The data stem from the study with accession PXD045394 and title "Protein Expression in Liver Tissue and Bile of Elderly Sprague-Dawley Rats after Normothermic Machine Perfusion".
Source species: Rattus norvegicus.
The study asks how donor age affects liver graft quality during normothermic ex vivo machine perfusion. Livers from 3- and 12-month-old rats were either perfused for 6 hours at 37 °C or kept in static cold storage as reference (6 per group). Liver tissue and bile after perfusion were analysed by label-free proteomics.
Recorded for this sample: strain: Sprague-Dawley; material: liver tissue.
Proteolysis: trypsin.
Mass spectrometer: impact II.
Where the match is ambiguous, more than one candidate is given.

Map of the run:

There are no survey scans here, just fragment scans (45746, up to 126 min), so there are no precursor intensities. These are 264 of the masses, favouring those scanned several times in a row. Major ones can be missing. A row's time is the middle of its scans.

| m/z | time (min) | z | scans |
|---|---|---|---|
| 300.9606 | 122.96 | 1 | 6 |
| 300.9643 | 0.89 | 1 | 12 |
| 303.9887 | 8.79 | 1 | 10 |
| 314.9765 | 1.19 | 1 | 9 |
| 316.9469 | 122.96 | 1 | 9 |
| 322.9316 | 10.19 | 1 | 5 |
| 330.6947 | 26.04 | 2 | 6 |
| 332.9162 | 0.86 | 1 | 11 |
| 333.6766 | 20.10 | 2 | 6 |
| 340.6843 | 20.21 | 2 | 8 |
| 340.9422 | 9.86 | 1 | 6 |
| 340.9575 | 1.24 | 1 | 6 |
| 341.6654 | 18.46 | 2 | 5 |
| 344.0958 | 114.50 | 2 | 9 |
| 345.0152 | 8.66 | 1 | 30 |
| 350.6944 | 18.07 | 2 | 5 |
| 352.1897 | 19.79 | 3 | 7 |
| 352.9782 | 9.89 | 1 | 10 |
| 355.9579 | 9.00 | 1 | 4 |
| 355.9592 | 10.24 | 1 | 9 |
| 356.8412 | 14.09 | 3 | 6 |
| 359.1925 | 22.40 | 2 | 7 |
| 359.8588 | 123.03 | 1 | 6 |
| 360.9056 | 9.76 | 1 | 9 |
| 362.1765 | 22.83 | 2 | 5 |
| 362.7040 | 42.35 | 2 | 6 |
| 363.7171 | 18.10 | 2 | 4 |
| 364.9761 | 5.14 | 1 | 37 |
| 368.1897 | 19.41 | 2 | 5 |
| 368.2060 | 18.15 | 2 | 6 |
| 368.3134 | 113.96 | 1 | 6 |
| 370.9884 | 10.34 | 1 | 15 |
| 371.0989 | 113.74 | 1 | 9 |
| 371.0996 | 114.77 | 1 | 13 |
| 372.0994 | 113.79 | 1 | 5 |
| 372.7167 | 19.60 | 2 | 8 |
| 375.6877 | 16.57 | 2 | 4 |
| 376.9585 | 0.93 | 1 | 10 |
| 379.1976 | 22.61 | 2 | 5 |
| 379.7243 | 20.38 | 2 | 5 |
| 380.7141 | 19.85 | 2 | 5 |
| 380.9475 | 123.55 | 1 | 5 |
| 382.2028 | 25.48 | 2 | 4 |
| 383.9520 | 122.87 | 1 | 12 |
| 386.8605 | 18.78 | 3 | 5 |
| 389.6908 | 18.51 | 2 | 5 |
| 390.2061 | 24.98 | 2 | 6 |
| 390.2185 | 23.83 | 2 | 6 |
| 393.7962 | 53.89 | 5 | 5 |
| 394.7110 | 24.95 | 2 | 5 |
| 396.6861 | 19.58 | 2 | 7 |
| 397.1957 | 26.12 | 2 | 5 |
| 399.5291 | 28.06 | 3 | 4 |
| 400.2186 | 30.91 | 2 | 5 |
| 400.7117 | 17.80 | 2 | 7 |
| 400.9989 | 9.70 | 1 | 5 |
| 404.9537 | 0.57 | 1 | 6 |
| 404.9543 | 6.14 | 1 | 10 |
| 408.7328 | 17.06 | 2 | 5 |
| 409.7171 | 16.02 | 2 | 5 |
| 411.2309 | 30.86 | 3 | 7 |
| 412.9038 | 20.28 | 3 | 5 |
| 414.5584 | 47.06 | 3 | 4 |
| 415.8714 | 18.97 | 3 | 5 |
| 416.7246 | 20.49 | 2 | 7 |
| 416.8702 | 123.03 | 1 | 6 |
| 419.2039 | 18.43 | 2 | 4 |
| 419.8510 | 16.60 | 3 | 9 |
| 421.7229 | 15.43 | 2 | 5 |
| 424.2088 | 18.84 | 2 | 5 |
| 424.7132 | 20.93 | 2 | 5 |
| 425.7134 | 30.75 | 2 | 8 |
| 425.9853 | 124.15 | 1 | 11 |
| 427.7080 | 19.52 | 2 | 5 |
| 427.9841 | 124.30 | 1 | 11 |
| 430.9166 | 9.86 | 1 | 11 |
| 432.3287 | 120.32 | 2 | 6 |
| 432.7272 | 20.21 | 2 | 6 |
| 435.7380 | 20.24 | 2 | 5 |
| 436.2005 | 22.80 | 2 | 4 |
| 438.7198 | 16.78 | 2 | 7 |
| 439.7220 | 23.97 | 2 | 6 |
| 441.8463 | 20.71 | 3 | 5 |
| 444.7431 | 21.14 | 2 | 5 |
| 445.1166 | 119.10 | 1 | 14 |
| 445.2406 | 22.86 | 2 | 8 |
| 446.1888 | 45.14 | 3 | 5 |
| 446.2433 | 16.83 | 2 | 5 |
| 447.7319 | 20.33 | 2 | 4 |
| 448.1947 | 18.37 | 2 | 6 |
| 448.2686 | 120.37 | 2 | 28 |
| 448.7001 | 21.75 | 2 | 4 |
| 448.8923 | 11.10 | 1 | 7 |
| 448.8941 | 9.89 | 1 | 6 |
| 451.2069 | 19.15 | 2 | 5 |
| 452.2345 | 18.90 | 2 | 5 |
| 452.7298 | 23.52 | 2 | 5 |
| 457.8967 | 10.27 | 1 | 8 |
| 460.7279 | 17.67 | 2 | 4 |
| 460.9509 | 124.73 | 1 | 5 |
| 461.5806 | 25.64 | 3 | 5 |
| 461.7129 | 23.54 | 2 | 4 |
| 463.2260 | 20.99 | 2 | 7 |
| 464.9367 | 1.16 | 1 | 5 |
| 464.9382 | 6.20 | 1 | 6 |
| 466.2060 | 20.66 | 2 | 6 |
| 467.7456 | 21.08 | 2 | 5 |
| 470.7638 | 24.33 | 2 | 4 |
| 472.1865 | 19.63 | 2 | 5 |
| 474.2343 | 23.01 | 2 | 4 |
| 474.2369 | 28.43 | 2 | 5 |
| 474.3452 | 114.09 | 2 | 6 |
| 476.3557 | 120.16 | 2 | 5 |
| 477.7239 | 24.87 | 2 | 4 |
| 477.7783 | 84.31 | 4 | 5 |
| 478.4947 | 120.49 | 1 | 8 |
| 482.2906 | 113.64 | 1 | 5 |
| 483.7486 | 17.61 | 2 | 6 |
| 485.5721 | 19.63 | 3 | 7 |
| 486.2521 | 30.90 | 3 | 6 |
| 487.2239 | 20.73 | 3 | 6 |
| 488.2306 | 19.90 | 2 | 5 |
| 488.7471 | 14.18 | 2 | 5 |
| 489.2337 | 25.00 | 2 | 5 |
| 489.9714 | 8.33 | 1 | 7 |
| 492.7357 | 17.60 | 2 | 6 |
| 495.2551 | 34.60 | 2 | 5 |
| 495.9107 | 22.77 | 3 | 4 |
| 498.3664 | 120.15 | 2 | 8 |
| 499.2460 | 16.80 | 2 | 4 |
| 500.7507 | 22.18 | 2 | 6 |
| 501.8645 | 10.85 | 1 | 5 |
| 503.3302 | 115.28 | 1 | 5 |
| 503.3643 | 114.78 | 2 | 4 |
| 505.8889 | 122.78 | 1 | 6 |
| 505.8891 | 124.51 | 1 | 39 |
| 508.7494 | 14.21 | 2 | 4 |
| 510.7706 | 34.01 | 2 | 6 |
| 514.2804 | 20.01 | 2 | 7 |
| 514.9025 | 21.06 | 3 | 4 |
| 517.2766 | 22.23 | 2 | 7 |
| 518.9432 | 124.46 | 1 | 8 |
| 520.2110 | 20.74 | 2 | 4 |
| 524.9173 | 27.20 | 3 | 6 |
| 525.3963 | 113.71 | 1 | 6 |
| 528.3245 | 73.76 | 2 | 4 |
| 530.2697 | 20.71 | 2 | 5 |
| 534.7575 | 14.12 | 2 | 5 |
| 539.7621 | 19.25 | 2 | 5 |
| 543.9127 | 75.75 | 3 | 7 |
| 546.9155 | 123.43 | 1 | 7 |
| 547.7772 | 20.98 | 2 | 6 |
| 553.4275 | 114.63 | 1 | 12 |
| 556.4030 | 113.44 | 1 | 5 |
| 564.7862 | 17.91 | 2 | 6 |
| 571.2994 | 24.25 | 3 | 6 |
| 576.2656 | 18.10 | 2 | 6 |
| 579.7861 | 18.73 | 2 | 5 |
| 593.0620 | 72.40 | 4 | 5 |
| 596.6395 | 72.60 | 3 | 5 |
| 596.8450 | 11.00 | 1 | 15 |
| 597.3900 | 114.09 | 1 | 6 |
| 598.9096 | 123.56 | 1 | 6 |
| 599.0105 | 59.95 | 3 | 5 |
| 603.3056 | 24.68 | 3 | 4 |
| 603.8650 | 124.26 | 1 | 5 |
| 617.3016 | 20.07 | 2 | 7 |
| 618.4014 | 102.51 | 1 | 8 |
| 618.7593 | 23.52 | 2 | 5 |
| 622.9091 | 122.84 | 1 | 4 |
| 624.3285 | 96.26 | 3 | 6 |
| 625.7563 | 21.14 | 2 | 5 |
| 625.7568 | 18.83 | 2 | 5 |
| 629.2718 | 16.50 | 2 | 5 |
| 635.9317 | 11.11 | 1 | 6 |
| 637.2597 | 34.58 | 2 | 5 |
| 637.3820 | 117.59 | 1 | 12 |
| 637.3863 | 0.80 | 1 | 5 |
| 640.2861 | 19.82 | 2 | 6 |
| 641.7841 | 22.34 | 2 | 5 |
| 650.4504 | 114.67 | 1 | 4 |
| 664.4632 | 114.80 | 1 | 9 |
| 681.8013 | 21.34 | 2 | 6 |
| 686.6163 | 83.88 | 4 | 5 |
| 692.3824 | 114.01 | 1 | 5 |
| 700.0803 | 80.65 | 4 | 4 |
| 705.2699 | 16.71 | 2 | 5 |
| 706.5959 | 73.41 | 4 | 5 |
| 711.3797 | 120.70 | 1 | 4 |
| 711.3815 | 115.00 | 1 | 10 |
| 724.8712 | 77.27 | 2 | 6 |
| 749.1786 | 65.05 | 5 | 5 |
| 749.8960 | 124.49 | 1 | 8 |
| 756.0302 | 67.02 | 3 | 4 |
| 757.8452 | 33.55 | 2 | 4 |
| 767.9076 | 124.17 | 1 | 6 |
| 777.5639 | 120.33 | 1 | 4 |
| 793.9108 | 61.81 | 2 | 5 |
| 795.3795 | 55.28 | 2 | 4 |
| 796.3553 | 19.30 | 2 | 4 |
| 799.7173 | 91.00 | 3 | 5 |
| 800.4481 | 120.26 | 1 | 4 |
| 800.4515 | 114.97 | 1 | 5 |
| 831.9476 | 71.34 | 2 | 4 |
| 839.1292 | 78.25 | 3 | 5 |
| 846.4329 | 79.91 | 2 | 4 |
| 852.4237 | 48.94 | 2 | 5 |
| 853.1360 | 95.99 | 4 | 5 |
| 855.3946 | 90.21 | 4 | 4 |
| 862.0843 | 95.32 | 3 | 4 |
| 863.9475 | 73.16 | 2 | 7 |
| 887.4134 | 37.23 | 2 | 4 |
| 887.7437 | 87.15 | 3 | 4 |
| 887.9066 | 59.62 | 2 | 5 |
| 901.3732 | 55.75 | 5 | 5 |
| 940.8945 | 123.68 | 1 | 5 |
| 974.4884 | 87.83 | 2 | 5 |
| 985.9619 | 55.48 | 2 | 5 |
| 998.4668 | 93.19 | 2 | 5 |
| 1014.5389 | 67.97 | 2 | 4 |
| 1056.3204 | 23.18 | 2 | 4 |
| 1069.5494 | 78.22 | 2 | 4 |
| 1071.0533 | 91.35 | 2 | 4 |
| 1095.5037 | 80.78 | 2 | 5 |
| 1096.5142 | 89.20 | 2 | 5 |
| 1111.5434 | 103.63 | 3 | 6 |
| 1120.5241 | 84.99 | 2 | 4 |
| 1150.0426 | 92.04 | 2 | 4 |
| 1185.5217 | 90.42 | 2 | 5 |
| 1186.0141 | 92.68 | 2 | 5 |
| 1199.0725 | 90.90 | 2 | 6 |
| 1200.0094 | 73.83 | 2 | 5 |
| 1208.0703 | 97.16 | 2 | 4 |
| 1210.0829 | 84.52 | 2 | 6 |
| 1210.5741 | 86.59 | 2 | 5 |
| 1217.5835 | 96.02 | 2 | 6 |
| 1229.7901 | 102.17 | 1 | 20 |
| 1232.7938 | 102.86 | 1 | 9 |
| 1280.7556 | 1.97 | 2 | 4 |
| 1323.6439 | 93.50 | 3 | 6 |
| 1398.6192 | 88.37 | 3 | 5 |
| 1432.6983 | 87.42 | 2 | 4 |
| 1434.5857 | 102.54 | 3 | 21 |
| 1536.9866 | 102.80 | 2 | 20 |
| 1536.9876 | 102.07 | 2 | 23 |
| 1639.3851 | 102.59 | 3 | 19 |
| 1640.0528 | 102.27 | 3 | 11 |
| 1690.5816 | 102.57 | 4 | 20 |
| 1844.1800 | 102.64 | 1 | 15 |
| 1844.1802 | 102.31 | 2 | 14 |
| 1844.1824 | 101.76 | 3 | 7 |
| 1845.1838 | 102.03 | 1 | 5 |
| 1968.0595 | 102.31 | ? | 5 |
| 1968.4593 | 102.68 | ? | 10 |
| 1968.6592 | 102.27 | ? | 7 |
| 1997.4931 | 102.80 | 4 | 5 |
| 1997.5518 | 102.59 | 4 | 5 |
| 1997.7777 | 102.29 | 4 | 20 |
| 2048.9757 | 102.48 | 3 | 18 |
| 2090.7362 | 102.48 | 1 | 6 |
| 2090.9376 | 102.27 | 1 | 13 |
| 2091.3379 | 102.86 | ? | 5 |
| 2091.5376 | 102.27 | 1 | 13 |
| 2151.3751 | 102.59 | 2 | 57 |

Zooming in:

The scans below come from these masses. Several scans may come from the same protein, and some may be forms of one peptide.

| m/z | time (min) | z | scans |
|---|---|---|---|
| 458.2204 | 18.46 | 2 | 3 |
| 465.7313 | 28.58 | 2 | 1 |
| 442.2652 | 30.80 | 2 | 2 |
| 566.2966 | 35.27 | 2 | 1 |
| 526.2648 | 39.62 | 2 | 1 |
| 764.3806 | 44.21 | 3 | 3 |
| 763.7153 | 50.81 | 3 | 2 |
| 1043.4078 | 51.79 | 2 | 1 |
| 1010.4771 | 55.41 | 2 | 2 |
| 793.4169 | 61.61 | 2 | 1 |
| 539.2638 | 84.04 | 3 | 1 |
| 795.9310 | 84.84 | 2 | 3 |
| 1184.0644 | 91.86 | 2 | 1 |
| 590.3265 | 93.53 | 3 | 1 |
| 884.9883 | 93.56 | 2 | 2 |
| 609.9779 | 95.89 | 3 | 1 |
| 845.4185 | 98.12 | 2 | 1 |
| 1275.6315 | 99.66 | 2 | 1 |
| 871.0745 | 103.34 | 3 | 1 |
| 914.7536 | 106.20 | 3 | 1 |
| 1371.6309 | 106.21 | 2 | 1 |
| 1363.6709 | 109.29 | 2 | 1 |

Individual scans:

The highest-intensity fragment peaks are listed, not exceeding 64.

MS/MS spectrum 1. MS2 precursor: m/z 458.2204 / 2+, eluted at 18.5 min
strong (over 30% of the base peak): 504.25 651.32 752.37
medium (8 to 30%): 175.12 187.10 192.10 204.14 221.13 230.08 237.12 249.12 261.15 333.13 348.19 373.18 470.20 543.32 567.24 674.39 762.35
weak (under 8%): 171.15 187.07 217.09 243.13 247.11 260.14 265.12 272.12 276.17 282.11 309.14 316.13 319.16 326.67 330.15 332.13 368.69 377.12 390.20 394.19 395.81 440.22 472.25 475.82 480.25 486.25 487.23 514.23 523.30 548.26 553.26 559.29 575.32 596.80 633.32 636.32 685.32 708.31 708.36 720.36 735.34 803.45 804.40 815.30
Fragment ions:
ion	m/z
y1 +R	175.12
y3 +QS	390.20
y4 +N	504.25
y5 +F	651.32
y6 +T	752.37
b2 +YT	265.12
y3-NH3	373.18
y4-NH3	487.23
y5-H2O	633.32
y6-NH3	735.34
a2	237.12
internal-TF-CO	221.13
internal-TF	249.12
Suggested sequence: YTFNQSR
Confidence: 98%

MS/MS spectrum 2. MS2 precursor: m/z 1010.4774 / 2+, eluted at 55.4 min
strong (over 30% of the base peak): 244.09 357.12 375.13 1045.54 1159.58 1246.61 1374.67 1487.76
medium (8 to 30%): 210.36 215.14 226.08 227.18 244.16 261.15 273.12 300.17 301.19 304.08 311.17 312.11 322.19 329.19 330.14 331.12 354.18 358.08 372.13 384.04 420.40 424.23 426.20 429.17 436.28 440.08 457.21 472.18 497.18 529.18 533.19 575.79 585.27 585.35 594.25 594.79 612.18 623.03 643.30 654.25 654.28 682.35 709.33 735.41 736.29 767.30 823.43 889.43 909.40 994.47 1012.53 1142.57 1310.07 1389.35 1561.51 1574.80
Fragment ions:
ion	m/z
y2 +FR	322.19
y8	1045.54
y9 +N	1159.58
y10 +S	1246.61
y11 +Q	1374.67
y12 +L	1487.76
y13 +S	1574.80
y14^2 +A	823.43
b2 +EN	244.09
b3 +M	375.13
b5 +AS	533.19
y9-NH3	1142.57
b2-H2O	226.08
b3-H2O	357.12
internal-QSN	330.14
Suggested sequence: ENMASLQSNPQQQELFR
Confidence: 99%

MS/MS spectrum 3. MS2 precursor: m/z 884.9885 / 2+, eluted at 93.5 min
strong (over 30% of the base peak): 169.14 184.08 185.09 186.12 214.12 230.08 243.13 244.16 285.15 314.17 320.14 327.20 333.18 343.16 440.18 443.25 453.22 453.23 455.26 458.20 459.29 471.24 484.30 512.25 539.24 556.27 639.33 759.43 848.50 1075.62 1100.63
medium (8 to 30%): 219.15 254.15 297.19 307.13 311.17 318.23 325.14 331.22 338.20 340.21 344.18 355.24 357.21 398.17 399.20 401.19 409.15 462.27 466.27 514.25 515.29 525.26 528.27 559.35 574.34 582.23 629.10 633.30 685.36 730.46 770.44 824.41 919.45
Fragment ions:
ion	m/z
y5	459.29
y8 +TAV	730.46
y11 +QLE	1100.63
b3 +DGG	230.08
b4 +L	343.16
b6 +NV	556.27
b5-NH3	440.18
b6-NH3	539.24
Suggested sequence: DGGLNVIQLETAVGAAIK
Confidence: 65%

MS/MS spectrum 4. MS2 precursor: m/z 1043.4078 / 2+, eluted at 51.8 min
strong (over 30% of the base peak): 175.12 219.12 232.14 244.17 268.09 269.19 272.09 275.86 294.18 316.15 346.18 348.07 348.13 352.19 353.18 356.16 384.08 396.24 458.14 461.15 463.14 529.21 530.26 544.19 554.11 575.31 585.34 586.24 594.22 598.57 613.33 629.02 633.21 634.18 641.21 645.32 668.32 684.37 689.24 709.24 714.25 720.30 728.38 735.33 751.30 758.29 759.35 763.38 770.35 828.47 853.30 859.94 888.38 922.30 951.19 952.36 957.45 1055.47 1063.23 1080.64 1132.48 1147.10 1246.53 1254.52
Fragment ions:
ion	m/z
y1 +R	175.12
y6	759.35
y7 +E	888.38
y11	1246.53
b5-H2O	544.19
Suggested sequence: ESSEEDYDSGVEEDGWPR
Confidence: 60%

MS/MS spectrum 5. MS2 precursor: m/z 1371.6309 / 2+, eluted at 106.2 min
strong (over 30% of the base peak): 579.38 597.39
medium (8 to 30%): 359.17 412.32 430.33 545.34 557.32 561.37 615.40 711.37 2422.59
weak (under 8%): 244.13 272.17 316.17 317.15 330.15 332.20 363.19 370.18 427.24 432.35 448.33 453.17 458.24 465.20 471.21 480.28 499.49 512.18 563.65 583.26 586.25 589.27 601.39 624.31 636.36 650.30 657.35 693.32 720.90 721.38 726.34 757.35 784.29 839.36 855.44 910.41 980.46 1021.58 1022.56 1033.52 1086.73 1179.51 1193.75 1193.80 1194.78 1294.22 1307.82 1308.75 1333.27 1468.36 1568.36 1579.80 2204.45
Fragment ions:
ion	m/z
y7	839.36
y8 +A	910.41
b3 +MAI	316.17
b5 +LQ	557.32
Suggested sequence: MAILQYVTESMAYMLSANMDQGFK
Confidence: 60%

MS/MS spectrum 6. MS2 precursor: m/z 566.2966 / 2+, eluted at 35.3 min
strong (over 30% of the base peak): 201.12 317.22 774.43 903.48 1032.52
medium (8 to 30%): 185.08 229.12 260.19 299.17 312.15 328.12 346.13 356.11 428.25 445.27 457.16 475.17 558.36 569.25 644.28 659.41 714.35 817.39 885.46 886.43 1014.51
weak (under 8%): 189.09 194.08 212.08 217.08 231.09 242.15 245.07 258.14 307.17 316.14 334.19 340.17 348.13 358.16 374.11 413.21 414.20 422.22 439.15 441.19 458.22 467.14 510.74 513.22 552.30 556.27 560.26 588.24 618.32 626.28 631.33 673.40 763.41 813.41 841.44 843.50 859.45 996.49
Fragment ions:
ion	m/z
y2 +LK	260.19
y3 +G	317.22
y4 +Q	445.27
y5 +L	558.36
y6 +T	659.41
y7 +D	774.43
y8 +E	903.48
y9 +E	1032.52
b2 +VE	229.12
b3 +E	358.16
y4-NH3	428.25
y8-H2O	885.46
y9-H2O	1014.51
a2	201.12
internal-DT-CO	189.09
internal-DT	217.08
internal-ED	245.07
internal-LQG	299.17
internal-EEDT	475.17
Suggested sequence: VEEDTLQGLK
Confidence: 99%

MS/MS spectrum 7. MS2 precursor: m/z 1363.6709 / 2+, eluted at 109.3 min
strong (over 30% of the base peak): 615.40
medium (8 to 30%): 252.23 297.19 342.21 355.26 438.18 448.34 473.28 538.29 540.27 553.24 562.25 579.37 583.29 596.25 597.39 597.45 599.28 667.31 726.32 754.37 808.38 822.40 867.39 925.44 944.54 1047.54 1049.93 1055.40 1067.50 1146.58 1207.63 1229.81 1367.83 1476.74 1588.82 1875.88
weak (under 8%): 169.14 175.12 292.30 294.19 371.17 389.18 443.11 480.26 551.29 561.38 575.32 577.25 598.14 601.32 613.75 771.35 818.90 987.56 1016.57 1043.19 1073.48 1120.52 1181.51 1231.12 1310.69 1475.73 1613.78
Fragment ions:
ion	m/z
y1 +R	175.12
y5	551.29
y9	1047.54
y10 +V	1146.58
y13 +ETV	1475.73
y14 +I	1588.82
b10	1067.50
b11-H2O	1120.52
y13 iso1	1476.74
Suggested sequence: [+42.0106]-AAEPPTELESAIETVVTTFFTFAGR
Confidence: 90%

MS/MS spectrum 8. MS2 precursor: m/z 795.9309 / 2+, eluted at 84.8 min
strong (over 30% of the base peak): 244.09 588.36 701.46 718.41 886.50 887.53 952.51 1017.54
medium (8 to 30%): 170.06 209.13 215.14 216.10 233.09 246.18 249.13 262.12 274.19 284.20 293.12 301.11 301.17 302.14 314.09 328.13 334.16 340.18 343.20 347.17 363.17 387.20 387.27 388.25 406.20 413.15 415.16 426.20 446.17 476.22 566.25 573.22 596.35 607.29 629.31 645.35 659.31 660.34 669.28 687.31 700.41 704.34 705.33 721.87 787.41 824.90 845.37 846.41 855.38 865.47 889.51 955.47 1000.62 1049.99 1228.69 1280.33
Fragment ions:
ion	m/z
y2 +VK	246.18
y4 +AA	388.25
y7 +ISL	701.46
y8 +W	887.53
y9 +L	1000.62
y11 +NN	1228.69
b2 +FN	262.12
b3 +T	363.17
b6 +NNL	704.34
b6-NH3	687.31
prec-NH3^2	787.41
internal-SLAA	343.20
internal-WIS	387.20
Suggested sequence: FNTNNLWISLAAVK
Confidence: 99%

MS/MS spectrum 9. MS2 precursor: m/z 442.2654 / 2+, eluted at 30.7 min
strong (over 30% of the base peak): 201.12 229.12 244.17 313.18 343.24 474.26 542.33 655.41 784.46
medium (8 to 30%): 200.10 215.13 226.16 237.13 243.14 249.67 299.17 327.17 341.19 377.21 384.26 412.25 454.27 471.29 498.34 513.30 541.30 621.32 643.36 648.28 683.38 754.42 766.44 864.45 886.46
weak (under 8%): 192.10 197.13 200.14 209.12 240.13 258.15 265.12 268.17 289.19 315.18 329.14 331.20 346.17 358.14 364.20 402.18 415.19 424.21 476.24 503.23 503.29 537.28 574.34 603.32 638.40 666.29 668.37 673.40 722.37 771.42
Fragment ions:
ion	m/z
y2 +PK	244.17
y3 +V	343.24
y4 +Q	471.29
y5 +A	542.33
y6 +I	655.41
y7 +E	784.46
b2 +VE	229.12
b5 +IAQ	541.30
y4-NH3	454.27
y7-H2O	766.44
a2	201.12
a5	513.30
internal-VP	197.13
internal-AQ	200.10
Suggested sequence: VEIAQVPK
Confidence: 99%

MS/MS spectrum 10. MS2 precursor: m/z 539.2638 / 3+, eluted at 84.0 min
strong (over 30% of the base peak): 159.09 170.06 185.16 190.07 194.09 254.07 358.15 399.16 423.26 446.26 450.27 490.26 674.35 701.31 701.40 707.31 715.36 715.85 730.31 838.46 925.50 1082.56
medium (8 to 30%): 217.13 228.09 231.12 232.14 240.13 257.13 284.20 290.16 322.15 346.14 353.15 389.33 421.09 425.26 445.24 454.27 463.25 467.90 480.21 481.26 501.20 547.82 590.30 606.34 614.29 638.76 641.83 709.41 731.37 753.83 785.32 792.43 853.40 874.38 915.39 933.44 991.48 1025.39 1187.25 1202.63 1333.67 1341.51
Fragment ions:
ion	m/z
y5	701.40
y6 +H	838.46
y7 +S	925.50
y7^2	463.25
y11^2	715.36
b7	915.39
imm W	159.09
Suggested sequence: WPMEFSHWLNLR
Confidence: 65%

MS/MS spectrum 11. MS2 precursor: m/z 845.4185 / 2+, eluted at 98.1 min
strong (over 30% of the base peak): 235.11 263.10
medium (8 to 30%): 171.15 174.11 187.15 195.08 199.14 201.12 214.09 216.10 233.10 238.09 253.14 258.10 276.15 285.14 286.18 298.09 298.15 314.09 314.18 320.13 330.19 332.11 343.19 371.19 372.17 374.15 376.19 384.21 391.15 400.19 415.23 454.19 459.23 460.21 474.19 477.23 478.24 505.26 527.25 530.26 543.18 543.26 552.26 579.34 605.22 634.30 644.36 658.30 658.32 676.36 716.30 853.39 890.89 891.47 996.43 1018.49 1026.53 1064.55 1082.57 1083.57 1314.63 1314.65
Fragment ions:
ion	m/z
y5	579.34
y10	1082.57
y12 +TM	1314.65
b2 +DF	263.10
b3 +L	376.19
b4 +T	477.23
y8-NH3	891.47
y10-H2O	1064.55
a2	235.11
internal-TAL	286.18
internal-TMS	320.13
y10 iso1	1083.57
Suggested sequence: DFLTMSSTDLFTALK
Confidence: 65%

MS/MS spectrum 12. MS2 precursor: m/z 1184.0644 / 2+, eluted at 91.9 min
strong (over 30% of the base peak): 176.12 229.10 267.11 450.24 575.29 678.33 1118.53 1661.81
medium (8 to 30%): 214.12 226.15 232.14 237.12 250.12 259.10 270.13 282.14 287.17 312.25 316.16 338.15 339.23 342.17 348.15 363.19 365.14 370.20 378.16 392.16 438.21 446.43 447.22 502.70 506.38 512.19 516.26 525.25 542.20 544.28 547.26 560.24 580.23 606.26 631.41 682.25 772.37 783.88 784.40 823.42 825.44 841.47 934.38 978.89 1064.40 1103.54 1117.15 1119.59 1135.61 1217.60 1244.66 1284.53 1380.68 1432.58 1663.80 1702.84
Fragment ions:
ion	m/z
y10	1118.53
y11 +V	1217.60
y12 +Y	1380.68
b4	365.14
b6 +LP	575.29
b16	1661.81
Suggested sequence: YSGGLPMPPSYVPIAMSELSDR
Confidence: 90%

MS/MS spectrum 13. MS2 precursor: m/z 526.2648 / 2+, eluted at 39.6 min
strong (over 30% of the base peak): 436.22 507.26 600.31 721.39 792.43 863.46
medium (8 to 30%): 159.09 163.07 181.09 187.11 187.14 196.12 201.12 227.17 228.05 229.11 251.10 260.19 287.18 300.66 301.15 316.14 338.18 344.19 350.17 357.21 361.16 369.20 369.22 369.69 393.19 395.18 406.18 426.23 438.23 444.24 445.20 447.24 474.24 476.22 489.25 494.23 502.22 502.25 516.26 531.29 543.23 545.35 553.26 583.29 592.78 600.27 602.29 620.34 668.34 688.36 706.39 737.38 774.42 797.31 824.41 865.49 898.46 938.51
Fragment ions:
ion	m/z
y4	436.22
y5 +A	507.26
y6 +L	620.34
y7 +T	721.39
y8 +A	792.43
y9 +A	863.46
y5-H2O	489.25
y8-H2O	774.42
internal-AATL	357.21
Suggested sequence: GMAATLAGTMK
Confidence: 99%

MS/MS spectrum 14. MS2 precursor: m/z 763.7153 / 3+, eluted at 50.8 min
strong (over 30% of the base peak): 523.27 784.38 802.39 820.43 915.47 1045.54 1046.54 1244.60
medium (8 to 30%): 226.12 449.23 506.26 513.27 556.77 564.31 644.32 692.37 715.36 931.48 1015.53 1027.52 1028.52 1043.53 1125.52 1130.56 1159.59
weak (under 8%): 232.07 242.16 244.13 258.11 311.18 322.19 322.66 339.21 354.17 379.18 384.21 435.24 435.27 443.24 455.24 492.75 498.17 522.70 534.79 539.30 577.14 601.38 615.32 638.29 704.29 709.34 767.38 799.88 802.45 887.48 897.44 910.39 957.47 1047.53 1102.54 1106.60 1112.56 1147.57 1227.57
Compared with scan 2, this peptide measures about 269.18 Da heavier. Shared peaks include that scan's y2, y8 and y9. Shifted by that mass: scan 2's b3 to 644.32 (b5 here), b5 to 802.39 (b7 here).
Fragment ions:
ion	m/z
y2 +FR	322.19
y3 +L	435.27
y4 +E	564.31
y5 +Q	692.37
y6 +Q	820.43
y8 +PQ	1045.54
y8^2	523.27
y9 +N	1159.59
b5	644.32
b5^2	322.66
b6 +A	715.36
b7 +S	802.39
b8 +L	915.47
b9 +Q	1043.53
b10 +S	1130.56
b11 +N	1244.60
y8-H2O	1027.52
y8-NH3	1028.52
b7-H2O	784.38
b8-H2O	897.44
b8-H2O^2	449.23
b9-H2O^2	513.27
b10-H2O	1112.56
b10-H2O^2	556.77
b11-NH3	1227.57
a8	887.48
internal-PQ	226.12
internal-QE	258.11
Suggested sequence: IRENMASLQSNPQQQELFR
Confidence: 99%

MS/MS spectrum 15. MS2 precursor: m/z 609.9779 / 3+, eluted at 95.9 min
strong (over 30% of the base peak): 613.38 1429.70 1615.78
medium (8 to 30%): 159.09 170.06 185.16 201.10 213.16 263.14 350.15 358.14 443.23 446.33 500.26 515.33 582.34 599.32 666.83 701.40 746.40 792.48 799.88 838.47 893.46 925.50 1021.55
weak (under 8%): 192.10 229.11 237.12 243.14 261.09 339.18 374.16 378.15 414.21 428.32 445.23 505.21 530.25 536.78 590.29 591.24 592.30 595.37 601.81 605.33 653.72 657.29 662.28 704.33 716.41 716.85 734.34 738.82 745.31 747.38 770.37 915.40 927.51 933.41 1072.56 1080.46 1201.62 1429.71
Fragment ions:
ion	m/z
y4	515.33
y5 +W	701.40
y6 +H	838.47
y7 +S	925.50
y8 +F	1072.56
y8^2	536.78
y9 +E	1201.62
y10^2 +M	666.83
y11 +P	1429.70
y12 +W	1615.78
b2 +LV	213.16
y9-H2O^2	592.30
y12-NH3^2	799.88
a2	185.16
internal-PME	358.14
internal-PMEF	505.21
imm W	159.09
Suggested sequence: LVWPMEFSHWLNLR
Confidence: 99%

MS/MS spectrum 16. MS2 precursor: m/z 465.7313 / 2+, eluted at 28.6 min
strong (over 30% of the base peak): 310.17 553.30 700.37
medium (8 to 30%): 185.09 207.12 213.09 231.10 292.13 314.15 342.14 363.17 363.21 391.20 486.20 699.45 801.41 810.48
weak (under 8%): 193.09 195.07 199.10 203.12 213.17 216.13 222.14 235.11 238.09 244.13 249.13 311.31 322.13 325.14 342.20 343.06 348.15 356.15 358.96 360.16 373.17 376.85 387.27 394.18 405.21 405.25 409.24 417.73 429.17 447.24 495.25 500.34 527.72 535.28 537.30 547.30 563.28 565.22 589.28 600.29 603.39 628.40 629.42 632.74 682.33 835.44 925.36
Fragment ions:
ion	m/z
y2 +YK	310.17
y3 +V	409.24
y5 +SG	553.30
y6 +F	700.37
y7 +T	801.41
b2 +ET	231.10
y5-H2O	535.28
b2-H2O	213.09
b3-H2O	360.16
internal-SGV	244.13
internal-TF	249.13
internal-FSG	292.13
internal-FSGV	391.20
Suggested sequence: ETFSGVYK
Confidence: 98%

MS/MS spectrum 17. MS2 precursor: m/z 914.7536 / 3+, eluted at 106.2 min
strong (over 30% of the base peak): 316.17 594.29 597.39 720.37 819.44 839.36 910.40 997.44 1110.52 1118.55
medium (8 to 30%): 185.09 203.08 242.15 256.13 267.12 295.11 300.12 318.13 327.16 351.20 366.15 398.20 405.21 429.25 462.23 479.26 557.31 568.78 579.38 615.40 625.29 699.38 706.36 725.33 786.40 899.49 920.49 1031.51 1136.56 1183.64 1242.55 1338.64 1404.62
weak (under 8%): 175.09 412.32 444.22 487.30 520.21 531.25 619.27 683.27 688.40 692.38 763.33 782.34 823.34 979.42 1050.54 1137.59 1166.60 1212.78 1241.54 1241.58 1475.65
Fragment ions:
ion	m/z
y3 +GFK	351.20
y4 +Q	479.26
y5 +D	594.29
y6 +M	725.33
y7 +N	839.36
y8 +A	910.40
y9 +S	997.44
y10 +L	1110.52
y12 +YM	1404.62
y13 +A	1475.65
b2 +MA	203.08
b3 +I	316.17
b4 +L	429.25
b5 +Q	557.31
b6 +Y	720.37
b7 +V	819.44
b8 +T	920.49
b10 +ES	1136.56
b12 +MA	1338.64
y4-NH3	462.23
y9-H2O	979.42
b9-H2O	1031.51
b10-H2O	1118.55
a2	175.09
a6	692.38
internal-LQ	242.15
internal-YM-CO	267.12
internal-YM	295.11
internal-TES-H2O	300.12
internal-TES	318.13
internal-MAY	366.15
internal-LQY	405.21
Suggested sequence: MAILQYVTESMAYMLSANMDQGFK
Confidence: 99%

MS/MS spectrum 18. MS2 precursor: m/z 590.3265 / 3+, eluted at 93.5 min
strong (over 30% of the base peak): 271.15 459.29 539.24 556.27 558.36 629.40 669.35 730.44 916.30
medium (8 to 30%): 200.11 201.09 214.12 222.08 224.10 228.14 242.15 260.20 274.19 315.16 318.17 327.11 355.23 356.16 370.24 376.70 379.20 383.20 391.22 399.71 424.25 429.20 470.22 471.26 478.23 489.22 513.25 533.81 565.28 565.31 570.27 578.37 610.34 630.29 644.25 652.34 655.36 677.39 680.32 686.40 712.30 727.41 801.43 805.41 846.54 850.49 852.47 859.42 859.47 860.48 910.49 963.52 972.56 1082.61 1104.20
Fragment ions:
ion	m/z
y2 +IK	260.20
y5 +GAA	459.29
y6 +V	558.36
y7 +A	629.40
y8 +T	730.44
y9 +E	859.47
y10 +L	972.56
b6	556.27
b7 +I	669.35
b9 +QL	910.49
y11-H2O	1082.61
b6-NH3	539.24
internal-IQL	355.23
Suggested sequence: DGGLNVIQLETAVGAAIK
Confidence: 99%

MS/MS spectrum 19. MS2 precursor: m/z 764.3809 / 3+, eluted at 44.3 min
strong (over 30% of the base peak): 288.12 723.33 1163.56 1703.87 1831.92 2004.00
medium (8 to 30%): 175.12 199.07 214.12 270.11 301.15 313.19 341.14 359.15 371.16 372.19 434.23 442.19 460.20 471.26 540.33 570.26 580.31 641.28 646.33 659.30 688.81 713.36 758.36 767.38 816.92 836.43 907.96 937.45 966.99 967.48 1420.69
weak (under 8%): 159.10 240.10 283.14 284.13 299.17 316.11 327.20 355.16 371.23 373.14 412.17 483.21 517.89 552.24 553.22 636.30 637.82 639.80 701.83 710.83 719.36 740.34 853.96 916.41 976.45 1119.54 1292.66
Fragment ions:
ion	m/z
y1 +R	175.12
y4 +AST	434.23
y6 +SD	636.30
y7 +S	723.33
y8 +L	836.43
y9 +T	937.45
y11 +PE	1163.56
y12^2 +K	646.33
y13 +E	1420.69
y14^2 +L	767.38
y15^2 +V	816.92
y16 +A	1703.87
y17 +Q	1831.92
y18^2 +T	966.99
y19 +A	2004.00
b3 +ASE	288.12
b4 +A	359.15
b5 +T	460.20
b7 +QA	659.30
b8 +V	758.36
y12-NH3^2	637.82
y13-H2O^2	701.83
y17-NH3^2	907.96
b3-H2O	270.11
b4-H2O	341.14
b5-H2O	442.19
b6-H2O	570.26
b7-H2O	641.28
b8-H2O	740.34
b14-H2O^2	719.36
internal-ATQ-H2O	283.14
internal-QAV	299.17
internal-ATQ	301.15
internal-LEK	371.23
internal-ATQA	372.19
Suggested sequence: ASEATQAVLEKPETLSSDASTR
Confidence: 99%

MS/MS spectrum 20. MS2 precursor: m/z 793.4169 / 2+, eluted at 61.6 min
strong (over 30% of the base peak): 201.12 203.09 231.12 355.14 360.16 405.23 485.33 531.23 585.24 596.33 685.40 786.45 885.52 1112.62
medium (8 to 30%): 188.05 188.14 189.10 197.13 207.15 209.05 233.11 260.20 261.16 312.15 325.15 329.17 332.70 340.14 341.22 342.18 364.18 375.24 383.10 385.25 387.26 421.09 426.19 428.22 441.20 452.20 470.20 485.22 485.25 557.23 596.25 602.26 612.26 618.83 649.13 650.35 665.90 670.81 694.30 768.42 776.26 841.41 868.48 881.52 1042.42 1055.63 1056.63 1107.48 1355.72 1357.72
Fragment ions:
ion	m/z
y6	685.40
y7 +T	786.45
y8 +V	885.52
y10 +GL	1055.63
y11 +G	1112.62
y13 +EN	1355.72
b2 +MV	231.12
b3 +E	360.16
b5 +NG	531.23
y8-NH3	868.48
y10 iso1	1056.63
Suggested sequence: MVENGGLVTSNPLRV
Confidence: 99%

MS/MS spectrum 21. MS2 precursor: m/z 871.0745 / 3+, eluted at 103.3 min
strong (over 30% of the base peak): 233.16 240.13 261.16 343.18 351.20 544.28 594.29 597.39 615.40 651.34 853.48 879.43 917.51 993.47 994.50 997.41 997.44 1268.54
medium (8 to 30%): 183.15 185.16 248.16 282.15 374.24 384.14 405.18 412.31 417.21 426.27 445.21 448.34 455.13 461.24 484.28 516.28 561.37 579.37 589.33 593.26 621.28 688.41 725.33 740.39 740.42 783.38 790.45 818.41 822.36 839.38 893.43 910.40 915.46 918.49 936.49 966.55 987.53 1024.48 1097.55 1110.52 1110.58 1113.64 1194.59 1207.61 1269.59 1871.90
Compared with scan 17, the neutral mass is about 131.04 Da lighter. Recurring here: scan 17's y3, y5, y6, y8, y9 and y10. Moved by the same mass: scan 17's b5 to 426.27 (b4 here), b6 to 589.33 (b5 here), b7 to 688.41 (b6 here), b12 to 1207.61 (b11 here).
Fragment ions:
ion	m/z
y3 +GFK	351.20
y5 +DQ	594.29
y6 +M	725.33
y7 +N	839.38
y8 +A	910.40
y9 +S	997.44
y10 +L	1110.52
y11^2 +M	621.28
b4	426.27
b5 +Y	589.33
b6 +V	688.41
b8 +TE	918.49
b11 +SMA	1207.61
y7-NH3	822.36
b9-H2O	987.53
Suggested sequence: AILQYVTESMAYMLSANMDQGFK
Confidence: 99%

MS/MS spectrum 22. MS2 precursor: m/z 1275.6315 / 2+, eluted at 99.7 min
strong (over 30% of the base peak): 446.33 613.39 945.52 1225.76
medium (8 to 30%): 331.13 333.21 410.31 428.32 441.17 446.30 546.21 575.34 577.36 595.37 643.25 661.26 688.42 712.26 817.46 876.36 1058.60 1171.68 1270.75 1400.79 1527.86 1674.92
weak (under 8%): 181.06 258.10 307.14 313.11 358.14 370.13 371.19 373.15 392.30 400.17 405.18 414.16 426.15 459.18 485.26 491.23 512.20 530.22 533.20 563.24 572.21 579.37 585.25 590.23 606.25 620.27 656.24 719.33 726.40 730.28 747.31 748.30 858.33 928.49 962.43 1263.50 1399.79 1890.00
Fragment ions:
ion	m/z
y3 +SVK	333.21
y4 +L	446.30
y5 +E	575.34
y6 +L	688.42
y7 +E	817.46
y8 +Q	945.52
y9 +L	1058.60
y10 +I	1171.68
y11 +V	1270.75
y12 +E	1399.79
y13 +Q	1527.86
y14 +F	1674.92
y16 +SQ	1890.00
b5	533.20
b6 +G	590.23
b7 +A	661.26
b8 +S	748.30
b9 +Q	876.36
y8-NH3	928.49
b4-H2O	400.17
b6-H2O	572.21
b7-H2O	643.25
b8-H2O	730.28
b9-H2O	858.33
b12-NH3	1263.50
internal-LQE	371.19
internal-FQE	405.18
y12 iso1	1400.79
Suggested sequence: AMSQDGASQFQEVILQELELSVK
Confidence: 99%

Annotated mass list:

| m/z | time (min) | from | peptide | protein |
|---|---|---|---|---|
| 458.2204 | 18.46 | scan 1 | YTFNQSR | Ugp2 |
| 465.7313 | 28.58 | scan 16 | ETFSGVYK | Rps7 |
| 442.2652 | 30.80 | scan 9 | VEIAQVPK | Ugp2 |
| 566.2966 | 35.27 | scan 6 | VEEDTLQGLK | Acadvl |
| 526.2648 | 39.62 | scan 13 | GMAATLAGTMK | Acadvl |
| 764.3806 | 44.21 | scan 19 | ASEATQAVLEKPETLSSDASTR | Acadvl |
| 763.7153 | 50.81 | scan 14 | IRENMASLQSNPQQQELFR | Acadvl |
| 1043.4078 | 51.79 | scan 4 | ESSEEDYDSGVEEDGWPR (uncertain) | Clpx, if the peptide is right |
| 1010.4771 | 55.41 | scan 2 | ENMASLQSNPQQQELFR | Acadvl |
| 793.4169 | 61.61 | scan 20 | MVENGGLVTSNPLRV | Acadvl |
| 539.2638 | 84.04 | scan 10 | WPMEFSHWLNLR (uncertain) | Ugt2b34, if the peptide is right |
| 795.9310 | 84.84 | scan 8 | FNTNNLWISLAAVK | Ugp2 |
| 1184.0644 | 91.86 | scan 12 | YSGGLPMPPSYVPIAMSELSDR | Ugt2b34 |
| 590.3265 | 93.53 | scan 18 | DGGLNVIQLETAVGAAIK | Ugp2 |
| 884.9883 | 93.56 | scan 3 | DGGLNVIQLETAVGAAIK (uncertain) | Ugp2, if the peptide is right |
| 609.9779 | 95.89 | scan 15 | LVWPMEFSHWLNLR | Ugt2b34 |
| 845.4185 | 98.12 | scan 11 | DFLTMSSTDLFTALK (uncertain) | Ugt2b34, if the peptide is right |
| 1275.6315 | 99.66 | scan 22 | AMSQDGASQFQEVILQELELSVK | Ugp2 |
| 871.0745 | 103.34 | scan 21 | AILQYVTESMAYMLSANMDQGFK | Acadvl |
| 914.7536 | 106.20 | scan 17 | MAILQYVTESMAYMLSANMDQGFK | Acadvl |
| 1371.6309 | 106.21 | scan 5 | MAILQYVTESMAYMLSANMDQGFK (uncertain) | Acadvl, if the peptide is right |
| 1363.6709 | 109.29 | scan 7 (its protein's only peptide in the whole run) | [+42.0106]-AAEPPTELESAIETVVTTFFTFAGR | S100a13 (rests on one peptide) |

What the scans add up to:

- Scans 1, 8, 9, 18 and 22: 5 peptides of UTP--glucose-1-phosphate uridylyltransferase (Ugp2, A0A9K3Y8H8). These scans cover residues 11-33, 186-192, 305-312, 327-340 and 360-377 of its 508 residues. Scan 3 may belong here too.
- Scans 2, 6, 13, 14, 17, 19, 20 and 21: 8 peptides of Very long-chain specific acyl-CoA dehydrogenase, mitochondrial (Acadvl, P45953). These scans cover residues 41-62, 128-137, 343-353, 386-409, 614-632 and 641-655 of its 655 residues. Scan 5 may belong here too.
- Scans 12 and 15: 2 peptides of UDP-glucuronosyltransferase (Ugt2b34, D4A132). These scans cover residues 29-42 and 186-207 of its 532 residues. Scans 10 and 11 may belong here too.